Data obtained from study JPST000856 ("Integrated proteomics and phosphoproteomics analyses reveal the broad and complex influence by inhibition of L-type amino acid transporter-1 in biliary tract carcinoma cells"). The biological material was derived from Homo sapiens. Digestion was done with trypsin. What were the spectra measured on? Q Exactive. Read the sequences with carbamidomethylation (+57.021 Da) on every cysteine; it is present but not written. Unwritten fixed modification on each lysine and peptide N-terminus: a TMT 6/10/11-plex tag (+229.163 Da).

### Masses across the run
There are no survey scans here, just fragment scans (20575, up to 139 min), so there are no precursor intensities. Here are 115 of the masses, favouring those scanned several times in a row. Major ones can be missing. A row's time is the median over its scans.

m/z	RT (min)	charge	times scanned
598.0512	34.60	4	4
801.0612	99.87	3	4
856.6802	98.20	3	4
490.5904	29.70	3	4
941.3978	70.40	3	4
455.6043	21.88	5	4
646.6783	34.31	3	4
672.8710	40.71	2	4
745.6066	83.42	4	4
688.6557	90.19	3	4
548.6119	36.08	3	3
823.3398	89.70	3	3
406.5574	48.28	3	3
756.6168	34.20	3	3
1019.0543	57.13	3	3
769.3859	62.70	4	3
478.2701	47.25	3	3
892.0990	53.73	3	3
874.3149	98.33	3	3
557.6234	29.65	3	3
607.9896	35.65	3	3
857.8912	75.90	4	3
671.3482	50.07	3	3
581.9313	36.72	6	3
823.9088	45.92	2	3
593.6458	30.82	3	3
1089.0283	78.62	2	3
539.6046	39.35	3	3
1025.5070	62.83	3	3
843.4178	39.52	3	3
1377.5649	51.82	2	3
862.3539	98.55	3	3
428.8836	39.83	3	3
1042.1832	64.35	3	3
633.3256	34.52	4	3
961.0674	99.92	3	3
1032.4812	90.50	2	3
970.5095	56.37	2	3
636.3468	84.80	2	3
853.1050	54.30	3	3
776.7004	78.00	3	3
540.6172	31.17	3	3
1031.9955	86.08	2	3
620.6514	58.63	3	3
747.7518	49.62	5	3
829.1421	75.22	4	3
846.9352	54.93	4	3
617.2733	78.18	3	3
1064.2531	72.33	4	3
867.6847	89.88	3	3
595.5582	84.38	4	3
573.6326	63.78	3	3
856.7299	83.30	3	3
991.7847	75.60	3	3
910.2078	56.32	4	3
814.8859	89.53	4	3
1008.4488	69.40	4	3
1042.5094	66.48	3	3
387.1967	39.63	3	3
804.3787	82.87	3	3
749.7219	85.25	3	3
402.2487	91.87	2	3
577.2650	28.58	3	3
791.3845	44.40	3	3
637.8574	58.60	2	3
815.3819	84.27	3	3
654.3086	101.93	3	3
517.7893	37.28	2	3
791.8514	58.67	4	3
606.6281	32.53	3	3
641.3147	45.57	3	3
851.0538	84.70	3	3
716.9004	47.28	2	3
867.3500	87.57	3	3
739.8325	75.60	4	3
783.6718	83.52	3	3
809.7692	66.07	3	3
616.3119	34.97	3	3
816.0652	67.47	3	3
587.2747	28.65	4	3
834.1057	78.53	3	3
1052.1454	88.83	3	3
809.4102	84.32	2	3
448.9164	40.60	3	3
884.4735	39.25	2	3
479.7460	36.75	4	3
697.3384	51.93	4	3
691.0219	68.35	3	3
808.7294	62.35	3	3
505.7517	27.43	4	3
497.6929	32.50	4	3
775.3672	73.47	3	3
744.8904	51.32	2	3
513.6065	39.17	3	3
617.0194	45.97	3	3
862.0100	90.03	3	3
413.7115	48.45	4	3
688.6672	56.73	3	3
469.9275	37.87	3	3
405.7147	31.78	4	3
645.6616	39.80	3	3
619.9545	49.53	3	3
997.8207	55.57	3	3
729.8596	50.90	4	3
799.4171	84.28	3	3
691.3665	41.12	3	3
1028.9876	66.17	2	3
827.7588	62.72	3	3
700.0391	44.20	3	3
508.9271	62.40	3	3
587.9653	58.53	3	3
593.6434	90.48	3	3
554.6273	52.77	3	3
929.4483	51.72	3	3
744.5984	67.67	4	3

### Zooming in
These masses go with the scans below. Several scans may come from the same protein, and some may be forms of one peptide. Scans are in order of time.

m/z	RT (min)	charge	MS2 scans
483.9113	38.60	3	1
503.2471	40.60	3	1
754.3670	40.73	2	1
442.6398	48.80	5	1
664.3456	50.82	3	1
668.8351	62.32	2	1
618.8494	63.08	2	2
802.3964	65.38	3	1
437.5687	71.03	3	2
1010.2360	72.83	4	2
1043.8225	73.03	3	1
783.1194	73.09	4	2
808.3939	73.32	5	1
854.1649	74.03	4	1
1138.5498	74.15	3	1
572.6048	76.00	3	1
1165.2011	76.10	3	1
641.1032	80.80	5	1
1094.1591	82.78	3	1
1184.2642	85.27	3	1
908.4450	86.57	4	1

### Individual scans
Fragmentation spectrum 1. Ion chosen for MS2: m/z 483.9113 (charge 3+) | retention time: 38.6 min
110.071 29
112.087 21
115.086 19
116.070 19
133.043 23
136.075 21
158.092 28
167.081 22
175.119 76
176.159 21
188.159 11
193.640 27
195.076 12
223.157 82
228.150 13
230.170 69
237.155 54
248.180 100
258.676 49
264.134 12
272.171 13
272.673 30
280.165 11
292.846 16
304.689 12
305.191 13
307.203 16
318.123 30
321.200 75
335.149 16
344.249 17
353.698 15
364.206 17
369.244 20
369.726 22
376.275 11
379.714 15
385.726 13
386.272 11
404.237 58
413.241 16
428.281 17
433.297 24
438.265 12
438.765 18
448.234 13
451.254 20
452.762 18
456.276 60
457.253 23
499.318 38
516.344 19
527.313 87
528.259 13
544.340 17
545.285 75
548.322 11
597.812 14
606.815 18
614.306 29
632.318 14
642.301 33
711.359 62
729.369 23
Proposed sequence: RSAPPS(ph)PLCR [high]
Source protein: PHD finger protein 1 (PHF1, O43189)
Assigned peaks:
m/z 175.119: y1 +R
m/z 335.149: y2 +C
m/z 448.234: y3 +L
m/z 545.285: y4 +P
m/z 386.272: b1 +R
m/z 193.640: b1^2
m/z 237.155: b2^2 +S
m/z 544.340: b3 +A
m/z 272.673: b3^2
m/z 321.200: b4^2 +P
m/z 369.726: b5^2 +P
m/z 158.092: y1-NH3
m/z 318.123: y2-NH3
m/z 528.259: y4-NH3
m/z 614.306: y5-H3PO4
m/z 711.359: y6-H3PO4
m/z 456.276: b2-NH3
m/z 228.150: b2-H2O^2
m/z 527.313: b3-NH3
m/z 404.237: b6-H3PO4^2
m/z 452.762: b7-H3PO4^2
m/z 516.344: a3
m/z 451.254: p-H3PO4^3
m/z 112.087: imm R-NH3
m/z 133.043: imm C(cam)
m/z 230.170: whole tag

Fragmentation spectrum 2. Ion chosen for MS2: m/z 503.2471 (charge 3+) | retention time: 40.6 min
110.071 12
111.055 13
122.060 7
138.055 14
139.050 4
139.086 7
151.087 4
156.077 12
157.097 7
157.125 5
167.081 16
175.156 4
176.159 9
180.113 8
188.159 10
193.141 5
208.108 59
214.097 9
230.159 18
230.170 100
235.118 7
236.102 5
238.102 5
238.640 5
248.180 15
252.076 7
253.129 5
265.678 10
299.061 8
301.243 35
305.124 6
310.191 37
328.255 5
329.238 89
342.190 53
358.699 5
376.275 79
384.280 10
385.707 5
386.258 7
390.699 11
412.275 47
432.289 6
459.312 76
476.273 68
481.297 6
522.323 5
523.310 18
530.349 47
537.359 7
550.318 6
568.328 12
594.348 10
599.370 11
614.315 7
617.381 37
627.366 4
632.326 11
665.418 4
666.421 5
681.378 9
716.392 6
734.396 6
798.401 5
Proposed sequence: VM(ox)SS(ph)PSAM(ox)K [fairly high]; or VM(ox)S(ph)SPSAM(ox)K [very low]
Source protein: BRCA1-associated RING domain protein 1 (BARD1, Q99728)
Assigned peaks for the first candidate:
m/z 376.275: y1 +K
m/z 523.310: y2 +M(ox)
m/z 594.348: y3 +A
m/z 681.378: y4 +S
m/z 329.238: b1 +V
m/z 476.273: b2 +M(ox)
m/z 459.312: y2-CH4SO
m/z 530.349: y3-CH4SO
m/z 617.381: y4-CH4SO
m/z 412.275: b2-CH4SO
m/z 632.326: b4-H3PO4
m/z 301.243: a1
m/z 230.170: whole tag

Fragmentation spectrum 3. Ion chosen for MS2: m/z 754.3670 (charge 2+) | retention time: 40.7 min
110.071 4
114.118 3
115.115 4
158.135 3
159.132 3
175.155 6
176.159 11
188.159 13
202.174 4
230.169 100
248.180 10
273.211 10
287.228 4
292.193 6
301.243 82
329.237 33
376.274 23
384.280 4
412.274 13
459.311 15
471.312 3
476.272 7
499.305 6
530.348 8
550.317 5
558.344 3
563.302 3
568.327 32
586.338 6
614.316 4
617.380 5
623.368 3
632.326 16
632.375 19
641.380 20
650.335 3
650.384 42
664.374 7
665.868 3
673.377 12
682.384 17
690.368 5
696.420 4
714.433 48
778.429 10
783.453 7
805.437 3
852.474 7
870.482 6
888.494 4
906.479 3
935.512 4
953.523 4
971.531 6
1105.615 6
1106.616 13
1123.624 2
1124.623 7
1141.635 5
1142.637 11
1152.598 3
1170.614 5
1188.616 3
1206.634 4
Same neutral mass as scan 2, at another charge and at about the same time. The peaks in common include that scan's b1, b2 and y1.
Proposed sequence: VM(ox)SS(ph)PSAM(ox)K [fairly high]
Source protein: BRCA1-associated RING domain protein 1 (BARD1, Q99728)
Assigned peaks:
m/z 376.274: y1 +K
m/z 778.429: y5
m/z 329.237: b1 +V
m/z 476.272: b2 +M(ox)
m/z 563.302: b3 +S
m/z 459.311: y2-CH4SO
m/z 530.348: y3-CH4SO
m/z 617.380: y4-CH4SO
m/z 714.433: y5-CH4SO
m/z 412.274: b2-CH4SO
m/z 499.305: b3-CH4SO
m/z 632.326: b4-H3PO4
m/z 301.243: a1
m/z 230.169: whole tag

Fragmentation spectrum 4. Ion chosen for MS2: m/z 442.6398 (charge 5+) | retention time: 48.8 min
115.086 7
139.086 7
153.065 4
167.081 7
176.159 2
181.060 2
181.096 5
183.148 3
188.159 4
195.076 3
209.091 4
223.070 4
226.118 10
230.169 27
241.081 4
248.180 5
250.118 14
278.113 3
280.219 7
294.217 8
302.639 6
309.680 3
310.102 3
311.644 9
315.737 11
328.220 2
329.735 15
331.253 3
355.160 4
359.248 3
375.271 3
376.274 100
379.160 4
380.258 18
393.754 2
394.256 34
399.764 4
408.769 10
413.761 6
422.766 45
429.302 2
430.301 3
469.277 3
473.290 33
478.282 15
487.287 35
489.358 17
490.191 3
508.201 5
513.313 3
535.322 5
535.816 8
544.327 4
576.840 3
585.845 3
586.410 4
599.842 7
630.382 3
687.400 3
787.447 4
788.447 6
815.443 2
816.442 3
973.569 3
Proposed sequence: KAEGEPQEES(ph)PLK [high]
Source protein: Bcl-2-associated transcription factor 1 (BCLAF1, Q9NYF8)
Assigned peaks:
m/z 376.274: y1 +K
m/z 489.358: y2 +L
m/z 586.410: y3 +P
m/z 294.217: b1^2 +K
m/z 329.735: b2^2 +A
m/z 394.256: b3^2 +E
m/z 422.766: b4^2 +G
m/z 973.569: b5 +E
m/z 487.287: b5^2
m/z 535.816: b6^2 +P
m/z 599.842: b7^2 +Q
m/z 359.248: y1-NH3
m/z 328.220: y4-H3PO4^2
m/z 413.761: b4-H2O^2
m/z 478.282: b5-H2O^2
m/z 226.118: internal PQ
m/z 355.160: internal EPQ
m/z 230.169: whole tag

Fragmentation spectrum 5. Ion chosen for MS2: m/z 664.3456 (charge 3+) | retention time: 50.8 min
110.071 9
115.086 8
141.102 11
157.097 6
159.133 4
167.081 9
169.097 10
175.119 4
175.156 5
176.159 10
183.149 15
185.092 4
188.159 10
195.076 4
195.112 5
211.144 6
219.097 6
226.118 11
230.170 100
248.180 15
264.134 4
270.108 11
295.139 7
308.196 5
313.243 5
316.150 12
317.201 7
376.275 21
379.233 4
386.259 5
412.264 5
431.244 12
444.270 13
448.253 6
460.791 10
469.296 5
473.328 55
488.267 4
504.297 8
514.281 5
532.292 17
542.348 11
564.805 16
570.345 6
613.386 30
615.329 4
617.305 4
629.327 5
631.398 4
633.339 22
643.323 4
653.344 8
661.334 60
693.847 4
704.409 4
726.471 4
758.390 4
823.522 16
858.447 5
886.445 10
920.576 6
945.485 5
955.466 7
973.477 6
Proposed sequence: SNTEPQSPPIAS(ph)PK [high]
Source protein: TATA element modulatory factor (TMF1, P82094)
Assigned peaks:
m/z 376.275: y1 +K
m/z 473.328: y2 +P
m/z 317.201: b1 +S
m/z 431.244: b2 +N
m/z 532.292: b3 +T
m/z 661.334: b4 +E
m/z 758.390: b5 +P
m/z 886.445: b6 +Q
m/z 973.477: b7 +S
m/z 542.348: y3-H3PO4
m/z 613.386: y4-H3PO4
m/z 726.471: y5-H3PO4
m/z 823.522: y6-H3PO4
m/z 412.264: y6-H3PO4^2
m/z 920.576: y7-H3PO4
m/z 460.791: y7-H3PO4^2
m/z 514.281: b3-H2O
m/z 643.323: b4-H2O
m/z 955.466: b7-H2O
m/z 504.297: a3
m/z 633.339: a4
m/z 858.447: a6
m/z 945.485: a7
m/z 157.097: internal SP-CO
m/z 167.081: internal SP-H2O
m/z 183.149: internal PI-CO
m/z 185.092: internal SP
m/z 195.112: internal PP
m/z 211.144: internal PI
m/z 226.118: internal PQ
m/z 308.196: internal PPI
m/z 379.233: internal PPIA
m/z 230.170: whole tag

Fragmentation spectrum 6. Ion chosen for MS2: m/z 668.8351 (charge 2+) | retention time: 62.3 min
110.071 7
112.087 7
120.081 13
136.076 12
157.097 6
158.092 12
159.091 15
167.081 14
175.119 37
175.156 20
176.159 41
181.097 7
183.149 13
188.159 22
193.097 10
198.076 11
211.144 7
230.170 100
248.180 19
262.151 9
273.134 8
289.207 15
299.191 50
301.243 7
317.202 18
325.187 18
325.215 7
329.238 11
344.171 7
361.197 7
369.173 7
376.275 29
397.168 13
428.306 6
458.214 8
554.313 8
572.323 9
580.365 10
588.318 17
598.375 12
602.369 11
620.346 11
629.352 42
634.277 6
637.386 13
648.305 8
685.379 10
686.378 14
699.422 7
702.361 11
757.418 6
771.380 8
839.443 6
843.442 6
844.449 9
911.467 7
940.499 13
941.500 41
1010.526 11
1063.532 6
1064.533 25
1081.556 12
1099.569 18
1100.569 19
Proposed sequence: S(ph)PSAPINWR [high]
Source protein: Mitogen-activated protein kinase kinase kinase 3 (MAP3K3, Q99759)
Assigned peaks:
m/z 175.119: y1 +R
m/z 361.197: y2 +W
m/z 588.318: y4 +IN
m/z 685.379: y5 +P
m/z 843.442: y7 +SA
m/z 940.499: y8 +P
m/z 397.168: b1 +S(ph)
m/z 158.092: y1-NH3
m/z 344.171: y2-NH3
m/z 458.214: y3-NH3
m/z 554.313: b4-H3PO4
m/z 634.277: b4-H2O
m/z 369.173: a1
m/z 112.087: imm R-NH3
m/z 159.091: imm W
m/z 230.170: whole tag

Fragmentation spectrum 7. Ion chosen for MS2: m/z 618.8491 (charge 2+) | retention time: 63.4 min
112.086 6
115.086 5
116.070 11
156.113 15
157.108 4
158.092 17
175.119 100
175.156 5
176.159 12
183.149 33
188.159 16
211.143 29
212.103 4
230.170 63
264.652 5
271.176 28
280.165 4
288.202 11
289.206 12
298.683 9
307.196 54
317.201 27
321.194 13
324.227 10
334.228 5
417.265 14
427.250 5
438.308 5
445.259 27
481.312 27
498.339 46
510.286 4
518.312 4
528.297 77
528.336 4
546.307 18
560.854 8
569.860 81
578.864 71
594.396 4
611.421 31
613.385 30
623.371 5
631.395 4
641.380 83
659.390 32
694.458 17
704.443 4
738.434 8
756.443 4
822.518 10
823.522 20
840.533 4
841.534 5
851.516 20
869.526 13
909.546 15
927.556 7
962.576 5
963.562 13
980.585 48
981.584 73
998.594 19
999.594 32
Proposed sequence: SQT(ph)LPIIR [high]
Source protein: Dedicator of cytokinesis protein 10 (DOCK10, Q96BY6)
Assigned peaks:
m/z 175.119: y1 +R
m/z 288.202: y2 +I
m/z 498.339: y4 +PI
m/z 611.421: y5 +L
m/z 317.201: b1 +S
m/z 445.259: b2 +Q
m/z 157.108: y1-H2O
m/z 158.092: y1-NH3
m/z 271.176: y2-NH3
m/z 481.312: y4-NH3
m/z 594.396: y5-NH3
m/z 694.458: y6-H3PO4
m/z 822.518: y7-H3PO4
m/z 427.250: b2-H2O
m/z 528.297: b3-H3PO4
m/z 641.380: b4-H3PO4
m/z 738.434: b5-H3PO4
m/z 851.516: b6-H3PO4
m/z 289.206: a1
m/z 417.265: a2
m/z 569.860: p-H3PO4^2
m/z 183.149: internal LP-CO
m/z 211.143: internal LP
m/z 324.227: internal LPI
m/z 112.086: imm R-NH3
m/z 230.170: whole tag

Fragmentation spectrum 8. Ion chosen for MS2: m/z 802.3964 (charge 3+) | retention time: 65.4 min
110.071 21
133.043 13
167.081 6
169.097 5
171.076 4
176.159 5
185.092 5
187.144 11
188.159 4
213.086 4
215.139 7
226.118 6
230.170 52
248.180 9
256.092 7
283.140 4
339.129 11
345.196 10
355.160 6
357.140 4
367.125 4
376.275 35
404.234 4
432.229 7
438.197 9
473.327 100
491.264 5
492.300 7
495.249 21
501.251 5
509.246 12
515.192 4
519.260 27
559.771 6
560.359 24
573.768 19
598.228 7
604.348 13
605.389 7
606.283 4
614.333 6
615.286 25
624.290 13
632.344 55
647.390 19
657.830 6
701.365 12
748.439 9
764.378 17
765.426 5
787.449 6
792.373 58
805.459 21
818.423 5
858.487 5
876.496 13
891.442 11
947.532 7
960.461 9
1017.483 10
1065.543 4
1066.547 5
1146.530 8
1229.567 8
Proposed sequence: DSSLCVS(ph)GETLAAGTSSPK [high]
Source protein: TATA element modulatory factor (TMF1, P82094)
Assigned peaks:
m/z 376.275: y1 +K
m/z 473.327: y2 +P
m/z 560.359: y3 +S
m/z 647.390: y4 +S
m/z 748.439: y5 +T
m/z 805.459: y6 +G
m/z 876.496: y7 +A
m/z 947.532: y8 +A
m/z 345.196: b1 +D
m/z 432.229: b2 +S
m/z 519.260: b3 +S
m/z 632.344: b4 +L
m/z 792.373: b5 +C
m/z 891.442: b6 +V
m/z 787.449: y6-H2O
m/z 858.487: y7-H2O
m/z 501.251: b3-H2O
m/z 614.333: b4-H2O
m/z 960.461: b7-H3PO4
m/z 1017.483: b8-H3PO4
m/z 1146.530: b9-H3PO4
m/z 404.234: a2
m/z 491.264: a3
m/z 604.348: a4
m/z 764.378: a5
m/z 167.081: internal SP-H2O
m/z 185.092: internal SP
m/z 187.144: internal TL-CO
m/z 215.139: internal TL
m/z 133.043: imm C(cam)
m/z 230.170: whole tag

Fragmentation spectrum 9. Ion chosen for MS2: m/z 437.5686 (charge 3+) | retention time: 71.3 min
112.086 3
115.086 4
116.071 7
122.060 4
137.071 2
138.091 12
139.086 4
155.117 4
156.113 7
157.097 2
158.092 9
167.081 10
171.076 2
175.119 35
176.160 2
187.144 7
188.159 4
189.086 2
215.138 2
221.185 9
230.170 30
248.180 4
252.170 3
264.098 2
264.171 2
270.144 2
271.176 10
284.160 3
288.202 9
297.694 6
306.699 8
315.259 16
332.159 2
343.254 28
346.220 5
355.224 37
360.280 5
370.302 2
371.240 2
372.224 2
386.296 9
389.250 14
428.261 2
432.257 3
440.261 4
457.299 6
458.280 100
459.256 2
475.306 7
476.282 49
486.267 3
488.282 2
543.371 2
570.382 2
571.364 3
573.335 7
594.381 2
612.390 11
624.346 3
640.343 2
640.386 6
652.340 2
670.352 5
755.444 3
Proposed sequence: IDIS(ph)PSTLR [high]
Source protein: Bcl-2-associated transcription factor 1 (BCLAF1, Q9NYF8)
Assigned peaks:
m/z 175.119: y1 +R
m/z 288.202: y2 +L
m/z 389.250: y3 +T
m/z 476.282: y4 +S
m/z 573.335: y5 +P
m/z 343.254: b1 +I
m/z 458.280: b2 +D
m/z 571.364: b3 +I
m/z 158.092: y1-NH3
m/z 271.176: y2-NH3
m/z 371.240: y3-H2O
m/z 372.224: y3-NH3
m/z 459.256: y4-NH3
m/z 755.444: y7-H3PO4
m/z 640.386: b4-H3PO4
m/z 315.259: a1
m/z 543.371: a3
m/z 171.076: internal ST-H2O
m/z 187.144: internal TL-CO
m/z 189.086: internal ST
m/z 215.138: internal TL
m/z 112.086: imm R-NH3
m/z 230.170: whole tag

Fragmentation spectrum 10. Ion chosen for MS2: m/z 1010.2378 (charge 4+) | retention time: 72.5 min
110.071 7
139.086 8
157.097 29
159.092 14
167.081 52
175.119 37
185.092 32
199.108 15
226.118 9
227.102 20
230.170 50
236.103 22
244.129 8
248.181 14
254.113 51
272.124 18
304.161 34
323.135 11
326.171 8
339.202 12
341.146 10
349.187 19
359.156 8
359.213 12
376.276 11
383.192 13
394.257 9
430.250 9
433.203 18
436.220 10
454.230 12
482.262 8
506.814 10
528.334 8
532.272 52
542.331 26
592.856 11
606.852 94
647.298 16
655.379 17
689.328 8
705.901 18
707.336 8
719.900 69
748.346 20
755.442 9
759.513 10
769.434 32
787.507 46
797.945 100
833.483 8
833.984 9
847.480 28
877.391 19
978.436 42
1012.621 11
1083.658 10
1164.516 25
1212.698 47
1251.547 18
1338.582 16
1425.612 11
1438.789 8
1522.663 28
Proposed sequence: EAKPGAAEPEVGVPSSLS(ph)PSSPSSSWTETDVEER [very low]; or EAKPGAAEPEVGVPSSLSPSS(ph)PSSSWTETDVEER [very low]; or EAKPGAAEPEVGVPSS(ph)LSPSSPSSSWTETDVEER [very low]; or EAKPGAAEPEVGVPS(ph)SLSPSSPSSSWTETDVEER [very low]
Source protein: 2',5'-phosphodiesterase 12 (PDE12, Q6L8Q7)
Assigned peaks for the first candidate:
m/z 175.119: y1 +R
m/z 304.161: y2 +E
m/z 433.203: y3 +E
m/z 532.272: y4 +V
m/z 647.298: y5 +D
m/z 748.346: y6 +T
m/z 877.391: y7 +E
m/z 978.436: y8 +T
m/z 1164.516: y9 +W
m/z 1251.547: y10 +S
m/z 1338.582: y11 +S
m/z 1425.612: y12 +S
m/z 1522.663: y13 +P
m/z 359.213: b1 +E
m/z 430.250: b2 +A
m/z 787.507: b3 +K
m/z 394.257: b3^2
m/z 1012.621: b6 +PGA
m/z 506.814: b6^2
m/z 1083.658: b7 +A
m/z 542.331: b7^2
m/z 1212.698: b8 +E
m/z 606.852: b8^2
m/z 655.379: b9^2 +P
m/z 1438.789: b10 +E
m/z 719.900: b10^2
m/z 769.434: b11^2 +V
m/z 797.945: b12^2 +G
m/z 847.480: b13^2 +V
m/z 759.513: a3
m/z 157.097: internal VG
m/z 167.081: internal PS-H2O
m/z 185.092: internal PS
m/z 199.108: internal EP-CO
m/z 226.118: internal PGA
m/z 227.102: internal EP
m/z 254.113: internal AAE-H2O
m/z 272.124: internal AAE
m/z 326.171: internal PEV
m/z 359.156: internal SSPS
m/z 383.192: internal PEVG
m/z 482.262: internal PEVGV
m/z 159.092: imm W
m/z 230.170: whole tag

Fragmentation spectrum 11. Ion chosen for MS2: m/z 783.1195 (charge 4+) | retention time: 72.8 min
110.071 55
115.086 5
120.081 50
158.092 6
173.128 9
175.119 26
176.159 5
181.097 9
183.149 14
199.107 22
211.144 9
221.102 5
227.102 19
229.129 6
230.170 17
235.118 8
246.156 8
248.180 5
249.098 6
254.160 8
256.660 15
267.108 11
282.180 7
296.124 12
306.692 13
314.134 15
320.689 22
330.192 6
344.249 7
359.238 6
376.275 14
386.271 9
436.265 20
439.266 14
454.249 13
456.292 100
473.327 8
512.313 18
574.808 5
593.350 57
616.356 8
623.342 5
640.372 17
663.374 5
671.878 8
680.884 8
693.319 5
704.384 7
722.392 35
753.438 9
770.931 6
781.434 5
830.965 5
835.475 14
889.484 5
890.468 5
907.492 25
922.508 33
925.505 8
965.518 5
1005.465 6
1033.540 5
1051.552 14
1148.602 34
Proposed sequence: RGS(ph)QPST(ph)PRLS(ph)PTFPESIEHPLAR [low]; or RGS(ph)QPSTPRLS(ph)PT(ph)FPESIEHPLAR [very low]; or RGS(ph)QPS(ph)TPRLS(ph)PTFPESIEHPLAR [very low]; or RGS(ph)QPST(ph)PRLSPT(ph)FPESIEHPLAR [very low]
Source protein: RNA-binding E3 ubiquitin-protein ligase MEX3C (MEX3C, Q5U5Q3)
Assigned peaks for the first candidate:
m/z 175.119: y1 +R
m/z 246.156: y2 +A
m/z 359.238: y3 +L
m/z 456.292: y4 +P
m/z 593.350: y5 +H
m/z 722.392: y6 +E
m/z 835.475: y7 +I
m/z 922.508: y8 +S
m/z 1051.552: y9 +E
m/z 1148.602: y10 +P
m/z 574.808: y10^2
m/z 386.271: b1 +R
m/z 158.092: y1-NH3
m/z 229.129: y2-NH3
m/z 439.266: y4-NH3
m/z 704.384: y6-H2O
m/z 1033.540: y9-H2O
m/z 512.313: b3-H3PO4
m/z 256.660: b3-H3PO4^2
m/z 640.372: b4-H3PO4
m/z 320.689: b4-H3PO4^2
m/z 1005.465: b7-H3PO4
m/z 181.097: internal PT-H2O
m/z 183.149: internal PL-CO
m/z 199.107: internal PT
m/z 211.144: internal PL
m/z 227.102: internal PE
m/z 235.118: internal HP
m/z 249.098: internal EH-H2O
m/z 254.160: internal PR
m/z 267.108: internal EH
m/z 282.180: internal PLA
m/z 296.124: internal PES-H2O
m/z 314.134: internal PES
m/z 693.319: internal PESIEH
m/z 110.071: imm H
m/z 120.081: imm F
m/z 230.170: whole tag

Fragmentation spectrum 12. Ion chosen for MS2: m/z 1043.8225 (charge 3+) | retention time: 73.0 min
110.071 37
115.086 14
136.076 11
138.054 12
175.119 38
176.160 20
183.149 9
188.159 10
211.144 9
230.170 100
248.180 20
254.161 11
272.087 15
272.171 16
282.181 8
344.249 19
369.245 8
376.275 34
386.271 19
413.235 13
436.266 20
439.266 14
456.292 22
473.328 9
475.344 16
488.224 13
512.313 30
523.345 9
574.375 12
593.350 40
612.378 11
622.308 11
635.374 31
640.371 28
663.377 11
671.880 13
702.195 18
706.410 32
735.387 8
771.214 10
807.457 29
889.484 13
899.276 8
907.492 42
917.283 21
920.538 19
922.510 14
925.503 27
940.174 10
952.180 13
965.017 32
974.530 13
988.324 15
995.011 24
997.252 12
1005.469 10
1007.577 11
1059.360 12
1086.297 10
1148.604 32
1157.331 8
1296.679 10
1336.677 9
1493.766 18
Proposed sequence: RGS(ph)QPST(ph)PRLS(ph)PTFPESIEHPLAR [medium]; or RGS(ph)QPS(ph)TPRLS(ph)PTFPESIEHPLAR [very low]; or RGSQPS(ph)T(ph)PRLS(ph)PTFPESIEHPLAR [very low]
Source protein: RNA-binding E3 ubiquitin-protein ligase MEX3C (MEX3C, Q5U5Q3)
Assigned peaks for the first candidate:
m/z 175.119: y1 +R
m/z 456.292: y4 +PLA
m/z 593.350: y5 +H
m/z 922.510: y8 +SIE
m/z 1148.604: y10 +PE
m/z 1493.766: y13 +PTF
m/z 386.271: b1 +R
m/z 439.266: y4-NH3
m/z 965.017: y17-H3PO4^2
m/z 512.313: b3-H3PO4
m/z 640.371: b4-H3PO4
m/z 1005.469: b7-H3PO4
m/z 282.181: internal PLA
m/z 110.071: imm H
m/z 230.170: whole tag

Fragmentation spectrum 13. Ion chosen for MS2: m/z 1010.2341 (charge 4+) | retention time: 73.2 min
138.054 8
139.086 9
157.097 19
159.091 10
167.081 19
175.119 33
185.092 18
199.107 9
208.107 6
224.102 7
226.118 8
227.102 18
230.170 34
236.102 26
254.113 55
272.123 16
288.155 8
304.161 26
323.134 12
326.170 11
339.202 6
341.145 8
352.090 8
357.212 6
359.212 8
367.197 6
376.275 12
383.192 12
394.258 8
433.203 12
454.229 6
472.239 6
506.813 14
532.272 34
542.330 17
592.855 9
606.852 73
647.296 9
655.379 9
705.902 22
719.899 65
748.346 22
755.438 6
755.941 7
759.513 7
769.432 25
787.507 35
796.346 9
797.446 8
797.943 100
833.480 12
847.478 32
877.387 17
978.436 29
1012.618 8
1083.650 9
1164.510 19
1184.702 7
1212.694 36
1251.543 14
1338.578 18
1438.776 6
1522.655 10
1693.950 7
Proposed sequence: EAKPGAAEPEVGVPSSLSPSS(ph)PSSSWTETDVEER [medium]; or EAKPGAAEPEVGVPSSLS(ph)PSSPSSSWTETDVEER [very low]
Source protein: 2',5'-phosphodiesterase 12 (PDE12, Q6L8Q7)
Assigned peaks for the first candidate:
m/z 175.119: y1 +R
m/z 304.161: y2 +E
m/z 433.203: y3 +E
m/z 532.272: y4 +V
m/z 647.296: y5 +D
m/z 748.346: y6 +T
m/z 877.387: y7 +E
m/z 978.436: y8 +T
m/z 1164.510: y9 +W
m/z 1251.543: y10 +S
m/z 1338.578: y11 +S
m/z 1522.655: y13 +PS
m/z 359.212: b1 +E
m/z 787.507: b3 +AK
m/z 394.258: b3^2
m/z 1012.618: b6 +PGA
m/z 506.813: b6^2
m/z 1083.650: b7 +A
m/z 542.330: b7^2
m/z 1212.694: b8 +E
m/z 606.852: b8^2
m/z 655.379: b9^2 +P
m/z 719.899: b10^2 +E
m/z 769.432: b11^2 +V
m/z 797.943: b12^2 +G
m/z 1693.950: b13 +V
m/z 847.478: b13^2
m/z 796.346: y14-H3PO4^2
m/z 759.513: a3
m/z 1184.702: a8
m/z 157.097: internal VG
m/z 167.081: internal PS-H2O
m/z 185.092: internal PS
m/z 199.107: internal EP-CO
m/z 226.118: internal PGA
m/z 227.102: internal EP
m/z 254.113: internal AAE-H2O
m/z 272.123: internal AAE
m/z 288.155: internal SSL
m/z 326.170: internal PEV
m/z 352.090: internal PSS(ph)
m/z 383.192: internal PEVG
m/z 472.239: internal PSSLS
m/z 159.091: imm W
m/z 230.170: whole tag

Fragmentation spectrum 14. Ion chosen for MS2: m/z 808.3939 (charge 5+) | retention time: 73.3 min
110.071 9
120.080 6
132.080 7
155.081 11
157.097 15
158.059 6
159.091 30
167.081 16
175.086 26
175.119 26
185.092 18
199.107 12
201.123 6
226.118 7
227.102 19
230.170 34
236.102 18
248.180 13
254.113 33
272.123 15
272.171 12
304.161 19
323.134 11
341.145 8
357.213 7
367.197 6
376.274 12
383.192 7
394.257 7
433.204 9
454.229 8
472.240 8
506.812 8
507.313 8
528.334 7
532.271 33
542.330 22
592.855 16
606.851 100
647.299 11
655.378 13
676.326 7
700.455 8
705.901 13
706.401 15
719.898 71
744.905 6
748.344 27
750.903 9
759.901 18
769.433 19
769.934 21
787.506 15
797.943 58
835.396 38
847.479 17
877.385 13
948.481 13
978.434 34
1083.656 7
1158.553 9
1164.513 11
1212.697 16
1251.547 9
Proposed sequence: EAKPGAAEPEVGVPSSLS(ph)PSSPSSSWTETDVEER [very low]; or EAKPGAAEPEVGVPSSLSPSS(ph)PSSSWTETDVEER [very low]; or EAKPGAAEPEVGVPSS(ph)LSPSSPSSSWTETDVEER [very low]; or EAKPGAAEPEVGVPSSLSPS(ph)SPSSSWTETDVEER [very low]
Source protein: 2',5'-phosphodiesterase 12 (PDE12, Q6L8Q7), if the peptide is right
Assigned peaks for the first candidate:
m/z 175.119: y1 +R
m/z 304.161: y2 +E
m/z 433.204: y3 +E
m/z 532.271: y4 +V
m/z 647.299: y5 +D
m/z 748.344: y6 +T
m/z 877.385: y7 +E
m/z 978.434: y8 +T
m/z 1164.513: y9 +W
m/z 1251.547: y10 +S
m/z 787.506: b3 +EAK
m/z 394.257: b3^2
m/z 506.812: b6^2 +PGA
m/z 1083.656: b7 +A
m/z 542.330: b7^2
m/z 1212.697: b8 +E
m/z 606.851: b8^2
m/z 655.378: b9^2 +P
m/z 719.898: b10^2 +E
m/z 769.433: b11^2 +V
m/z 797.943: b12^2 +G
m/z 847.479: b13^2 +V
m/z 155.081: internal PG
m/z 157.097: internal VG
m/z 167.081: internal PS-H2O
m/z 185.092: internal PS
m/z 199.107: internal EP-CO
m/z 201.123: internal SL
m/z 226.118: internal PGA
m/z 227.102: internal EP
m/z 254.113: internal AAE-H2O
m/z 272.123: internal AAE
m/z 383.192: internal PEVG
m/z 159.091: imm W
m/z 230.170: whole tag
m/z 507.313: b6^2+i
m/z 769.934: b11^2+i

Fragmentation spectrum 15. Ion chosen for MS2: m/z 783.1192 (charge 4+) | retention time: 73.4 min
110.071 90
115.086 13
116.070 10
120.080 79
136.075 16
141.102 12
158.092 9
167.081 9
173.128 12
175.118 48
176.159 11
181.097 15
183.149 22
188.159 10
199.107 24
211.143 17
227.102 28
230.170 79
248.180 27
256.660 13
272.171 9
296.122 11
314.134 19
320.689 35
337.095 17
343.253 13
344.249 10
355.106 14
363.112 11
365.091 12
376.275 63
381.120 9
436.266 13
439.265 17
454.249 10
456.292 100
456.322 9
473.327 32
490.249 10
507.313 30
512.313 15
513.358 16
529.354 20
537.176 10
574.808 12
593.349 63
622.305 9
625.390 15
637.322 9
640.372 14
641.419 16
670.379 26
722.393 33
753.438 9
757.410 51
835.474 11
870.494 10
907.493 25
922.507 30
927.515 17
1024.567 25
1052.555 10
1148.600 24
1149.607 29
Proposed sequence: RGS(ph)QPST(ph)PRLS(ph)PTFPESIEHPLAR [very low]; or RGS(ph)QPS(ph)T(ph)PRLSPTFPESIEHPLAR [very low]; or RGS(ph)QPS(ph)TPRLS(ph)PTFPESIEHPLAR [very low]; or RGS(ph)QPSTPRLS(ph)PT(ph)FPESIEHPLAR [very low]
Source protein: RNA-binding E3 ubiquitin-protein ligase MEX3C (MEX3C, Q5U5Q3), if the peptide is right
Assigned peaks for the first candidate:
m/z 175.118: y1 +R
m/z 456.292: y4 +PLA
m/z 593.349: y5 +H
m/z 722.393: y6 +E
m/z 835.474: y7 +I
m/z 922.507: y8 +S
m/z 1148.600: y10 +PE
m/z 574.808: y10^2
m/z 158.092: y1-NH3
m/z 439.265: y4-NH3
m/z 512.313: b3-H3PO4
m/z 256.660: b3-H3PO4^2
m/z 640.372: b4-H3PO4
m/z 320.689: b4-H3PO4^2
m/z 296.122: internal PES-H2O
m/z 314.134: internal PES
m/z 110.071: imm H
m/z 120.080: imm F
m/z 230.170: whole tag
m/z 1149.607: y10+i

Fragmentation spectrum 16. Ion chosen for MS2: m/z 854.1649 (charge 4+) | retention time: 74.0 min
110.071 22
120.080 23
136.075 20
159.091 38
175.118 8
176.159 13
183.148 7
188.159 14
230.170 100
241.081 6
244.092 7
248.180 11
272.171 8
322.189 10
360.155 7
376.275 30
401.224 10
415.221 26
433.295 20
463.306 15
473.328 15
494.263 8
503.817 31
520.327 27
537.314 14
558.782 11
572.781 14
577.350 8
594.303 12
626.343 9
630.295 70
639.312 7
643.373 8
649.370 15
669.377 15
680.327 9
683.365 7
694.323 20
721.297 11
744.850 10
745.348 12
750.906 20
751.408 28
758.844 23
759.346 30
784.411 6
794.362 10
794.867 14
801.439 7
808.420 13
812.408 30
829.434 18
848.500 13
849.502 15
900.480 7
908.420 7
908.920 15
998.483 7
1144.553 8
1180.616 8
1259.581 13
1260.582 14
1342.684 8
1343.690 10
Proposed sequence: GRAEGEWEDQEALDYFS(ph)DKESGK [fairly high]
Source protein: Bcl-2-associated transcription factor 1 (BCLAF1, Q9NYF8)
Assigned peaks:
m/z 376.275: y1 +K
m/z 433.295: y2 +G
m/z 520.327: y3 +S
m/z 649.370: y4 +E
m/z 503.817: y5^2 +K
m/z 643.373: b4
m/z 322.189: b4^2
m/z 829.434: b6 +GE
m/z 415.221: b6^2
m/z 1144.553: b8 +WE
m/z 572.781: b8^2
m/z 1259.581: b9 +D
m/z 630.295: b9^2
m/z 694.323: b10^2 +Q
m/z 758.844: b11^2 +E
m/z 794.362: b12^2 +A
m/z 908.420: b14^2 +LD
m/z 669.377: y8-H3PO4^2
m/z 750.906: y9-H3PO4^2
m/z 808.420: y10-H3PO4^2
m/z 900.480: y12-H3PO4^2
m/z 626.343: b4-NH3
m/z 683.365: b5-NH3
m/z 812.408: b6-NH3
m/z 998.483: b7-NH3
m/z 801.439: a6
m/z 244.092: internal DQ
m/z 120.080: imm F
m/z 136.075: imm Y
m/z 159.091: imm W
m/z 230.170: whole tag
m/z 751.408: y9-H3PO4^2+i
m/z 759.346: b11^2+i
m/z 794.867: b12^2+i
m/z 908.920: b14^2+i
m/z 1260.582: b9+i

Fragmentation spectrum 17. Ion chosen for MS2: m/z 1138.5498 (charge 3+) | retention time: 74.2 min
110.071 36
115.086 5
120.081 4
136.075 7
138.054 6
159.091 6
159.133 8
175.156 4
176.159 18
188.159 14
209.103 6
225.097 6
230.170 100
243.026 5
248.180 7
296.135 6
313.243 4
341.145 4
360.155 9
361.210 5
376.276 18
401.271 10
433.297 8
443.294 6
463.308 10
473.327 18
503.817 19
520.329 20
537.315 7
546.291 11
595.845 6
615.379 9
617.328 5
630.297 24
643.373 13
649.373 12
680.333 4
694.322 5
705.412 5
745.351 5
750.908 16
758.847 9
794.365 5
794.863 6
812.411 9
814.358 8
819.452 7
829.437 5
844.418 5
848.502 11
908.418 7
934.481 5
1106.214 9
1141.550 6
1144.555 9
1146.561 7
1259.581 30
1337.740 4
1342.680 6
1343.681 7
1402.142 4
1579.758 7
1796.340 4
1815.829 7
Same neutral mass as scan 16, at another charge and at about the same time. Shared peaks include that scan's b11^2, b12^2, b14^2, y1, y2, y3, y4 and y5^2.
Proposed sequence: GRAEGEWEDQEALDYFS(ph)DKESGK [fairly high]
Source protein: Bcl-2-associated transcription factor 1 (BCLAF1, Q9NYF8)
Assigned peaks:
m/z 376.276: y1 +K
m/z 433.297: y2 +G
m/z 520.329: y3 +S
m/z 649.373: y4 +E
m/z 503.817: y5^2 +K
m/z 443.294: b2 +GR
m/z 643.373: b4 +AE
m/z 829.437: b6 +GE
m/z 1144.555: b8 +WE
m/z 1259.581: b9 +D
m/z 630.297: b9^2
m/z 694.322: b10^2 +Q
m/z 758.847: b11^2 +E
m/z 794.365: b12^2 +A
m/z 1815.829: b14 +LD
m/z 908.418: b14^2
m/z 595.845: y7-H3PO4^2
m/z 1337.740: y8-H3PO4
m/z 750.908: y9-H3PO4^2
m/z 812.411: b6-NH3
m/z 615.379: a4
m/z 120.081: imm F
m/z 136.075: imm Y
m/z 159.091: imm W
m/z 230.170: whole tag
m/z 794.863: b12^2+i

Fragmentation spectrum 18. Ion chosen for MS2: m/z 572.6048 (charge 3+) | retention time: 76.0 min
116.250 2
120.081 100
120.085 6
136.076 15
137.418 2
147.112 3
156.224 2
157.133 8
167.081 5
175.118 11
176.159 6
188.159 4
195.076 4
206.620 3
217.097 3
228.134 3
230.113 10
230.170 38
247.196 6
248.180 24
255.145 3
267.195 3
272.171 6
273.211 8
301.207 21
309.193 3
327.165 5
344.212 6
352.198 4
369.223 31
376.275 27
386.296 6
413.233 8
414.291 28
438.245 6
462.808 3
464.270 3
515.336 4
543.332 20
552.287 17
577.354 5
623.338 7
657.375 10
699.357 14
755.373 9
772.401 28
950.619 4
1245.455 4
Proposed sequence: ALENDFFNS(ph)PPR [high]
Source protein: Putative RRN3-like protein RRN3P2 (RRN3P2, A6NIE6) (or a close relative)
Assigned peaks:
m/z 175.118: y1 +R
m/z 272.171: y2 +P
m/z 369.223: y3 +P
m/z 301.207: b1 +A
m/z 414.291: b2 +L
m/z 543.332: b3 +E
m/z 657.375: b4 +N
m/z 772.401: b5 +D
m/z 255.145: y2-NH3
m/z 352.198: y3-NH3
m/z 438.245: y4-H3PO4
m/z 552.287: y5-H3PO4
m/z 699.357: y6-H3PO4
m/z 755.373: b5-NH3
m/z 273.211: a1
m/z 386.296: a2
m/z 515.336: a3
m/z 120.081: imm F
m/z 230.170: whole tag

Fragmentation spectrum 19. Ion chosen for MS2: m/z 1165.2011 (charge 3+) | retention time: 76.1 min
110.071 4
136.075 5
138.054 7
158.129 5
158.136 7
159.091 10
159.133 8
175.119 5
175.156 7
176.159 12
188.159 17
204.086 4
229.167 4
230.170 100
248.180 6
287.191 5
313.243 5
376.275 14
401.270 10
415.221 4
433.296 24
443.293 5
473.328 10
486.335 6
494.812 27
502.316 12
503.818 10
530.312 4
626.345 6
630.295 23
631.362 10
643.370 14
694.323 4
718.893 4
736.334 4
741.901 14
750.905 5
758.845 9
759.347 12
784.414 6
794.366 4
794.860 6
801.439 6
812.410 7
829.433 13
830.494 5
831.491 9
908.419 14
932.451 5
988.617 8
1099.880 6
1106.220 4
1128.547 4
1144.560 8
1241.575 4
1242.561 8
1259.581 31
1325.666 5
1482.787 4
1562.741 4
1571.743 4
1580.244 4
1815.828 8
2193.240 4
Against scan 16, the neutral mass is about 79.95 Da heavier. Shared peaks include scan 16's b9, b9^2, b10^2, b11^2, b12^2, b14^2, y1 and y2.
Proposed sequence: GRAEGEWEDQEALDY(ph)FSDKES(ph)GK [low]; or GRAEGEWEDQEALDYFS(ph)DKES(ph)GK [low]
Source protein: Bcl-2-associated transcription factor 1 (BCLAF1, Q9NYF8)
Assigned peaks for the first candidate:
m/z 376.275: y1 +K
m/z 433.296: y2 +G
m/z 287.191: b1 +G
m/z 443.293: b2 +R
m/z 643.370: b4 +AE
m/z 829.433: b6 +GE
m/z 415.221: b6^2
m/z 1144.560: b8 +WE
m/z 1259.581: b9 +D
m/z 630.295: b9^2
m/z 694.323: b10^2 +Q
m/z 758.845: b11^2 +E
m/z 794.366: b12^2 +A
m/z 1815.828: b14 +LD
m/z 908.419: b14^2
m/z 502.316: y3-H3PO4
m/z 631.362: y4-H3PO4
m/z 988.617: y5-H3PO4
m/z 494.812: y5-H3PO4^2
m/z 626.345: b4-NH3
m/z 812.410: b6-NH3
m/z 1241.575: b9-H2O
m/z 1242.561: b9-NH3
m/z 486.335: a3
m/z 801.439: a6
m/z 136.075: imm Y
m/z 159.091: imm W
m/z 230.170: whole tag
m/z 759.347: b11^2+i

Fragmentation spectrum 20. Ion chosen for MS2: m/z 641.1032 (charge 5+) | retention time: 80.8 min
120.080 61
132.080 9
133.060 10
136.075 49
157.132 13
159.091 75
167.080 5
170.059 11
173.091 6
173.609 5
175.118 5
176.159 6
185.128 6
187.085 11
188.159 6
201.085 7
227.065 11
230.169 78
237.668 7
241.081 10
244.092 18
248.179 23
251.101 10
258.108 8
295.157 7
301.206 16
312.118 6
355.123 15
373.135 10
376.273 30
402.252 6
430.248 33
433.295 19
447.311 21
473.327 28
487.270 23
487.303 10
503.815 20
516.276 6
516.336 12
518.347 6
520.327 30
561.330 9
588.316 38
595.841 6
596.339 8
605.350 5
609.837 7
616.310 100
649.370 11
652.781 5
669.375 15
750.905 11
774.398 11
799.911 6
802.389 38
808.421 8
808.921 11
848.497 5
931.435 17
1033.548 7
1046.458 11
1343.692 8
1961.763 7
Proposed sequence: AEGEWEDQEALDYFS(ph)DKESGK via the M+1 peak [high]
Source protein: Bcl-2-associated transcription factor 1 (BCLAF1, Q9NYF8)
Assigned peaks:
m/z 376.273: y1 +K
m/z 433.295: y2 +G
m/z 520.327: y3 +S
m/z 649.370: y4 +E
m/z 503.815: y5^2 +K
m/z 561.330: y6^2 +D
m/z 301.206: b1 +A
m/z 430.248: b2 +E
m/z 487.270: b3 +G
m/z 616.310: b4 +E
m/z 802.389: b5 +W
m/z 931.435: b6 +E
m/z 1046.458: b7 +D
m/z 595.841: y7-H3PO4^2
m/z 669.375: y8-H3PO4^2
m/z 750.905: y9-H3PO4^2
m/z 808.421: y10-H3PO4^2
m/z 402.252: a2
m/z 588.316: a4
m/z 774.398: a5
m/z 157.132: internal AL-CO
m/z 173.091: internal EA-CO
m/z 185.128: internal AL
m/z 201.085: internal EA
m/z 244.092: internal DQ
m/z 258.108: internal QE
m/z 355.123: internal EDQ-H2O
m/z 373.135: internal EDQ
m/z 487.303: internal KE
m/z 120.080: imm F
m/z 136.075: imm Y
m/z 159.091: imm W
m/z 230.169: whole tag
m/z 596.339: y7-H3PO4^2+i
m/z 808.921: y10-H3PO4^2+i

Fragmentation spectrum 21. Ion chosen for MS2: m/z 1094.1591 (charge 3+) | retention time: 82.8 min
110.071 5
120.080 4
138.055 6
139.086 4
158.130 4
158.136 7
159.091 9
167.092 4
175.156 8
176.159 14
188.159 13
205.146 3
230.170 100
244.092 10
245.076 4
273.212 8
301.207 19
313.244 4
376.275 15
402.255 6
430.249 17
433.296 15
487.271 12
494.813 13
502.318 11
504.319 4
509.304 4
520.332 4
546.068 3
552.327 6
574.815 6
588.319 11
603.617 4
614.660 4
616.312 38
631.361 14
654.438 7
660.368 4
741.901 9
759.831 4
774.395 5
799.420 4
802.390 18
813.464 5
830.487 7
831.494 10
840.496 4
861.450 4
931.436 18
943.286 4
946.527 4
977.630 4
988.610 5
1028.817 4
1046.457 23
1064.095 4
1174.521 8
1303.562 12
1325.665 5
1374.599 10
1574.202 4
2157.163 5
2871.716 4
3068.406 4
Proposed sequence: AEGEWEDQEALDY(ph)FSDKES(ph)GK [low]; or AEGEWEDQEALDYFS(ph)DKES(ph)GK [low]
Source protein: Bcl-2-associated transcription factor 1 (BCLAF1, Q9NYF8)
Assigned peaks for the first candidate:
m/z 376.275: y1 +K
m/z 433.296: y2 +G
m/z 301.207: b1 +A
m/z 430.249: b2 +E
m/z 487.271: b3 +G
m/z 616.312: b4 +E
m/z 802.390: b5 +W
m/z 931.436: b6 +E
m/z 1046.457: b7 +D
m/z 1174.521: b8 +Q
m/z 1303.562: b9 +E
m/z 1374.599: b10 +A
m/z 502.318: y3-H3PO4
m/z 631.361: y4-H3PO4
m/z 988.610: y5-H3PO4
m/z 494.813: y5-H3PO4^2
m/z 552.327: y6-H3PO4^2
m/z 273.212: a1
m/z 402.255: a2
m/z 588.319: a4
m/z 774.395: a5
m/z 244.092: internal DQ
m/z 245.076: internal ED
m/z 120.080: imm F
m/z 159.091: imm W
m/z 230.170: whole tag

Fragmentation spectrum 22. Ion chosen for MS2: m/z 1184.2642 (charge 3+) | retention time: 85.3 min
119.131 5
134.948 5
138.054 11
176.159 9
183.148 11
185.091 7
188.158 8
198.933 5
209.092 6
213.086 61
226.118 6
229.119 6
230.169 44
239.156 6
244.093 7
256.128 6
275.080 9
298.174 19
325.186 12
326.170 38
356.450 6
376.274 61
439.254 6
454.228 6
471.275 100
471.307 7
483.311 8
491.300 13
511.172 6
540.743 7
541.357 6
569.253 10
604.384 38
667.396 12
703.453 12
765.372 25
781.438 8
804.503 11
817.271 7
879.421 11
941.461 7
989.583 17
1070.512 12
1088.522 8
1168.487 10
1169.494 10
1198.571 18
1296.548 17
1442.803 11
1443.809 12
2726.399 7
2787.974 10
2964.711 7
Proposed sequence: SAT(ph)PVNCEQPDILVSSTPINEGQTVLDK [medium]; or S(ph)ATPVNCEQPDILVSSTPINEGQTVLDK [very low]
Source protein: TATA element modulatory factor (TMF1, P82094)
Assigned peaks for the first candidate:
m/z 376.274: y1 +K
m/z 491.300: y2 +D
m/z 604.384: y3 +L
m/z 703.453: y4 +V
m/z 804.503: y5 +T
m/z 989.583: y7 +GQ
m/z 1442.803: y11
m/z 569.253: b3 +SAT(ph)
m/z 765.372: b5 +PV
m/z 879.421: b6 +N
m/z 1168.487: b8 +CE
m/z 1296.548: b9 +Q
m/z 471.275: b3-H3PO4
m/z 667.396: b5-H3PO4
m/z 781.438: b6-H3PO4
m/z 941.461: b7-H3PO4
m/z 1070.512: b8-H3PO4
m/z 1198.571: b9-H3PO4
m/z 185.091: internal PD-CO
m/z 213.086: internal PD
m/z 226.118: internal QP
m/z 229.119: internal DI
m/z 244.093: internal NE
m/z 275.080: internal NC
m/z 325.186: internal PIN
m/z 326.170: internal PDI
m/z 439.254: internal PDIL
m/z 454.228: internal QPDI
m/z 230.169: whole tag
m/z 1169.494: b8+i
m/z 1443.809: y11+i

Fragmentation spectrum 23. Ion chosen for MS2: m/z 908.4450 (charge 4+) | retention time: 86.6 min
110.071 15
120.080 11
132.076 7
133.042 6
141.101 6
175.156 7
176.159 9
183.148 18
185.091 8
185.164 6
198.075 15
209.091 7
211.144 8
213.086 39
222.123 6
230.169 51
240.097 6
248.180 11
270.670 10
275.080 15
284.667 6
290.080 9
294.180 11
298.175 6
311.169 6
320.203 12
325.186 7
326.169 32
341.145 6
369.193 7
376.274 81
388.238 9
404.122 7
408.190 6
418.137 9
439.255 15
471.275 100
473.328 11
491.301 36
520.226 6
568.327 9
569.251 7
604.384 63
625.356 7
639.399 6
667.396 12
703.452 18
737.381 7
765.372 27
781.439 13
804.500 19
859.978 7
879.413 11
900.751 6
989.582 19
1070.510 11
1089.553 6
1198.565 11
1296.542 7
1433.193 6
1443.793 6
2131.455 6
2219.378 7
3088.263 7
Proposed sequence: SAT(ph)PVNCEQPDILVSST(ph)PINEGQTVLDK [low]; or SAT(ph)PVNCEQPDILVS(ph)STPINEGQTVLDK [very low]; or SAT(ph)PVNCEQPDILVSS(ph)TPINEGQTVLDK [very low]
Source protein: TATA element modulatory factor (TMF1, P82094)
Assigned peaks for the first candidate:
m/z 376.274: y1 +K
m/z 491.301: y2 +D
m/z 604.384: y3 +L
m/z 703.452: y4 +V
m/z 804.500: y5 +T
m/z 989.582: y7 +GQ
m/z 388.238: b2 +SA
m/z 569.251: b3 +T(ph)
m/z 765.372: b5 +PV
m/z 879.413: b6 +N
m/z 1296.542: b9 +CEQ
m/z 294.180: y3-NH3^2
m/z 471.275: b3-H3PO4
m/z 568.327: b4-H3PO4
m/z 667.396: b5-H3PO4
m/z 781.439: b6-H3PO4
m/z 1070.510: b8-H3PO4
m/z 1198.565: b9-H3PO4
m/z 737.381: a5
m/z 183.148: internal PI-CO
m/z 185.091: internal PD-CO
m/z 211.144: internal PI
m/z 213.086: internal PD
m/z 275.080: internal NC
m/z 290.080: internal CE
m/z 311.169: internal PVN
m/z 325.186: internal PIN
m/z 326.169: internal PDI
m/z 341.145: internal QPD
m/z 404.122: internal NCE
m/z 418.137: internal CEQ
m/z 439.255: internal PDIL
m/z 625.356: internal PDILVS
m/z 133.042: imm C(cam)
m/z 230.169: whole tag

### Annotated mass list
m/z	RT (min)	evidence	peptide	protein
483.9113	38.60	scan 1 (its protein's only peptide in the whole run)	RSAPPS(ph)PLCR	PHF1 (rests on one peptide)
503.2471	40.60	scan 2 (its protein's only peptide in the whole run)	VM(ox)SS(ph)PSAM(ox)K (site uncertain)	BARD1 (rests on one peptide)
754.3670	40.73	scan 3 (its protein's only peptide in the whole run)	VM(ox)SS(ph)PSAM(ox)K	BARD1 (rests on one peptide)
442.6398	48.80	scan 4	KAEGEPQEES(ph)PLK	BCLAF1
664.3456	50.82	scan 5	SNTEPQSPPIAS(ph)PK	TMF1
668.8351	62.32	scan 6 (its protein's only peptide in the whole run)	S(ph)PSAPINWR	MAP3K3 (rests on one peptide)
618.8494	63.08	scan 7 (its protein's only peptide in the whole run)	SQT(ph)LPIIR	DOCK10 (rests on one peptide)
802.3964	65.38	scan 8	DSSLCVS(ph)GETLAAGTSSPK	TMF1
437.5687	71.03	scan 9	IDIS(ph)PSTLR	BCLAF1
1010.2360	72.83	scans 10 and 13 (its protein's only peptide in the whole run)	EAKPGAAEPEVGVPSSLSPSS(ph)PSSSWTETDVEER (site uncertain)	PDE12 (rests on one peptide)
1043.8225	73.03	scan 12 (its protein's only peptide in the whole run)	RGS(ph)QPST(ph)PRLS(ph)PTFPESIEHPLAR (site uncertain)	MEX3C (rests on one peptide)
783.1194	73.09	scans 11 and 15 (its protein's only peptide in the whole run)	RGS(ph)QPST(ph)PRLS(ph)PTFPESIEHPLAR (site uncertain)	MEX3C (rests on one peptide)
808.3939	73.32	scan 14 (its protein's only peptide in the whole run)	EAKPGAAEPEVGVPSSLS(ph)PSSPSSSWTETDVEER (only a guess)	PDE12, if the peptide is right (rests on one peptide)
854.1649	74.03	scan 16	GRAEGEWEDQEALDYFS(ph)DKESGK	BCLAF1
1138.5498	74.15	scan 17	GRAEGEWEDQEALDYFS(ph)DKESGK	BCLAF1
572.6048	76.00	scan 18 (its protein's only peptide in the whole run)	ALENDFFNS(ph)PPR	RRN3P2 (or a close relative) (rests on one peptide)
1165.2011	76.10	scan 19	GRAEGEWEDQEALDY(ph)FSDKES(ph)GK (site uncertain)	BCLAF1
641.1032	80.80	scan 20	AEGEWEDQEALDYFS(ph)DKESGK via the M+1 peak	BCLAF1
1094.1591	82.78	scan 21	AEGEWEDQEALDY(ph)FSDKES(ph)GK (site uncertain)	BCLAF1
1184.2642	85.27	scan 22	SAT(ph)PVNCEQPDILVSSTPINEGQTVLDK (site uncertain)	TMF1
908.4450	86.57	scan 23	SAT(ph)PVNCEQPDILVSST(ph)PINEGQTVLDK (site uncertain)	TMF1

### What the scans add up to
- Scans 4, 9, 16, 17, 19, 20 and 21: 4 peptides of Bcl-2-associated transcription factor 1 (BCLAF1, Q9NYF8). These scans cover residues 168-180, 369-391 and 655-663 of its 920 residues.
- Scans 5, 8, 22 and 23: 3 peptides of TATA element modulatory factor (TMF1, P82094). These scans cover residues 66-79, 154-172 and 399-426 of its 1093 residues.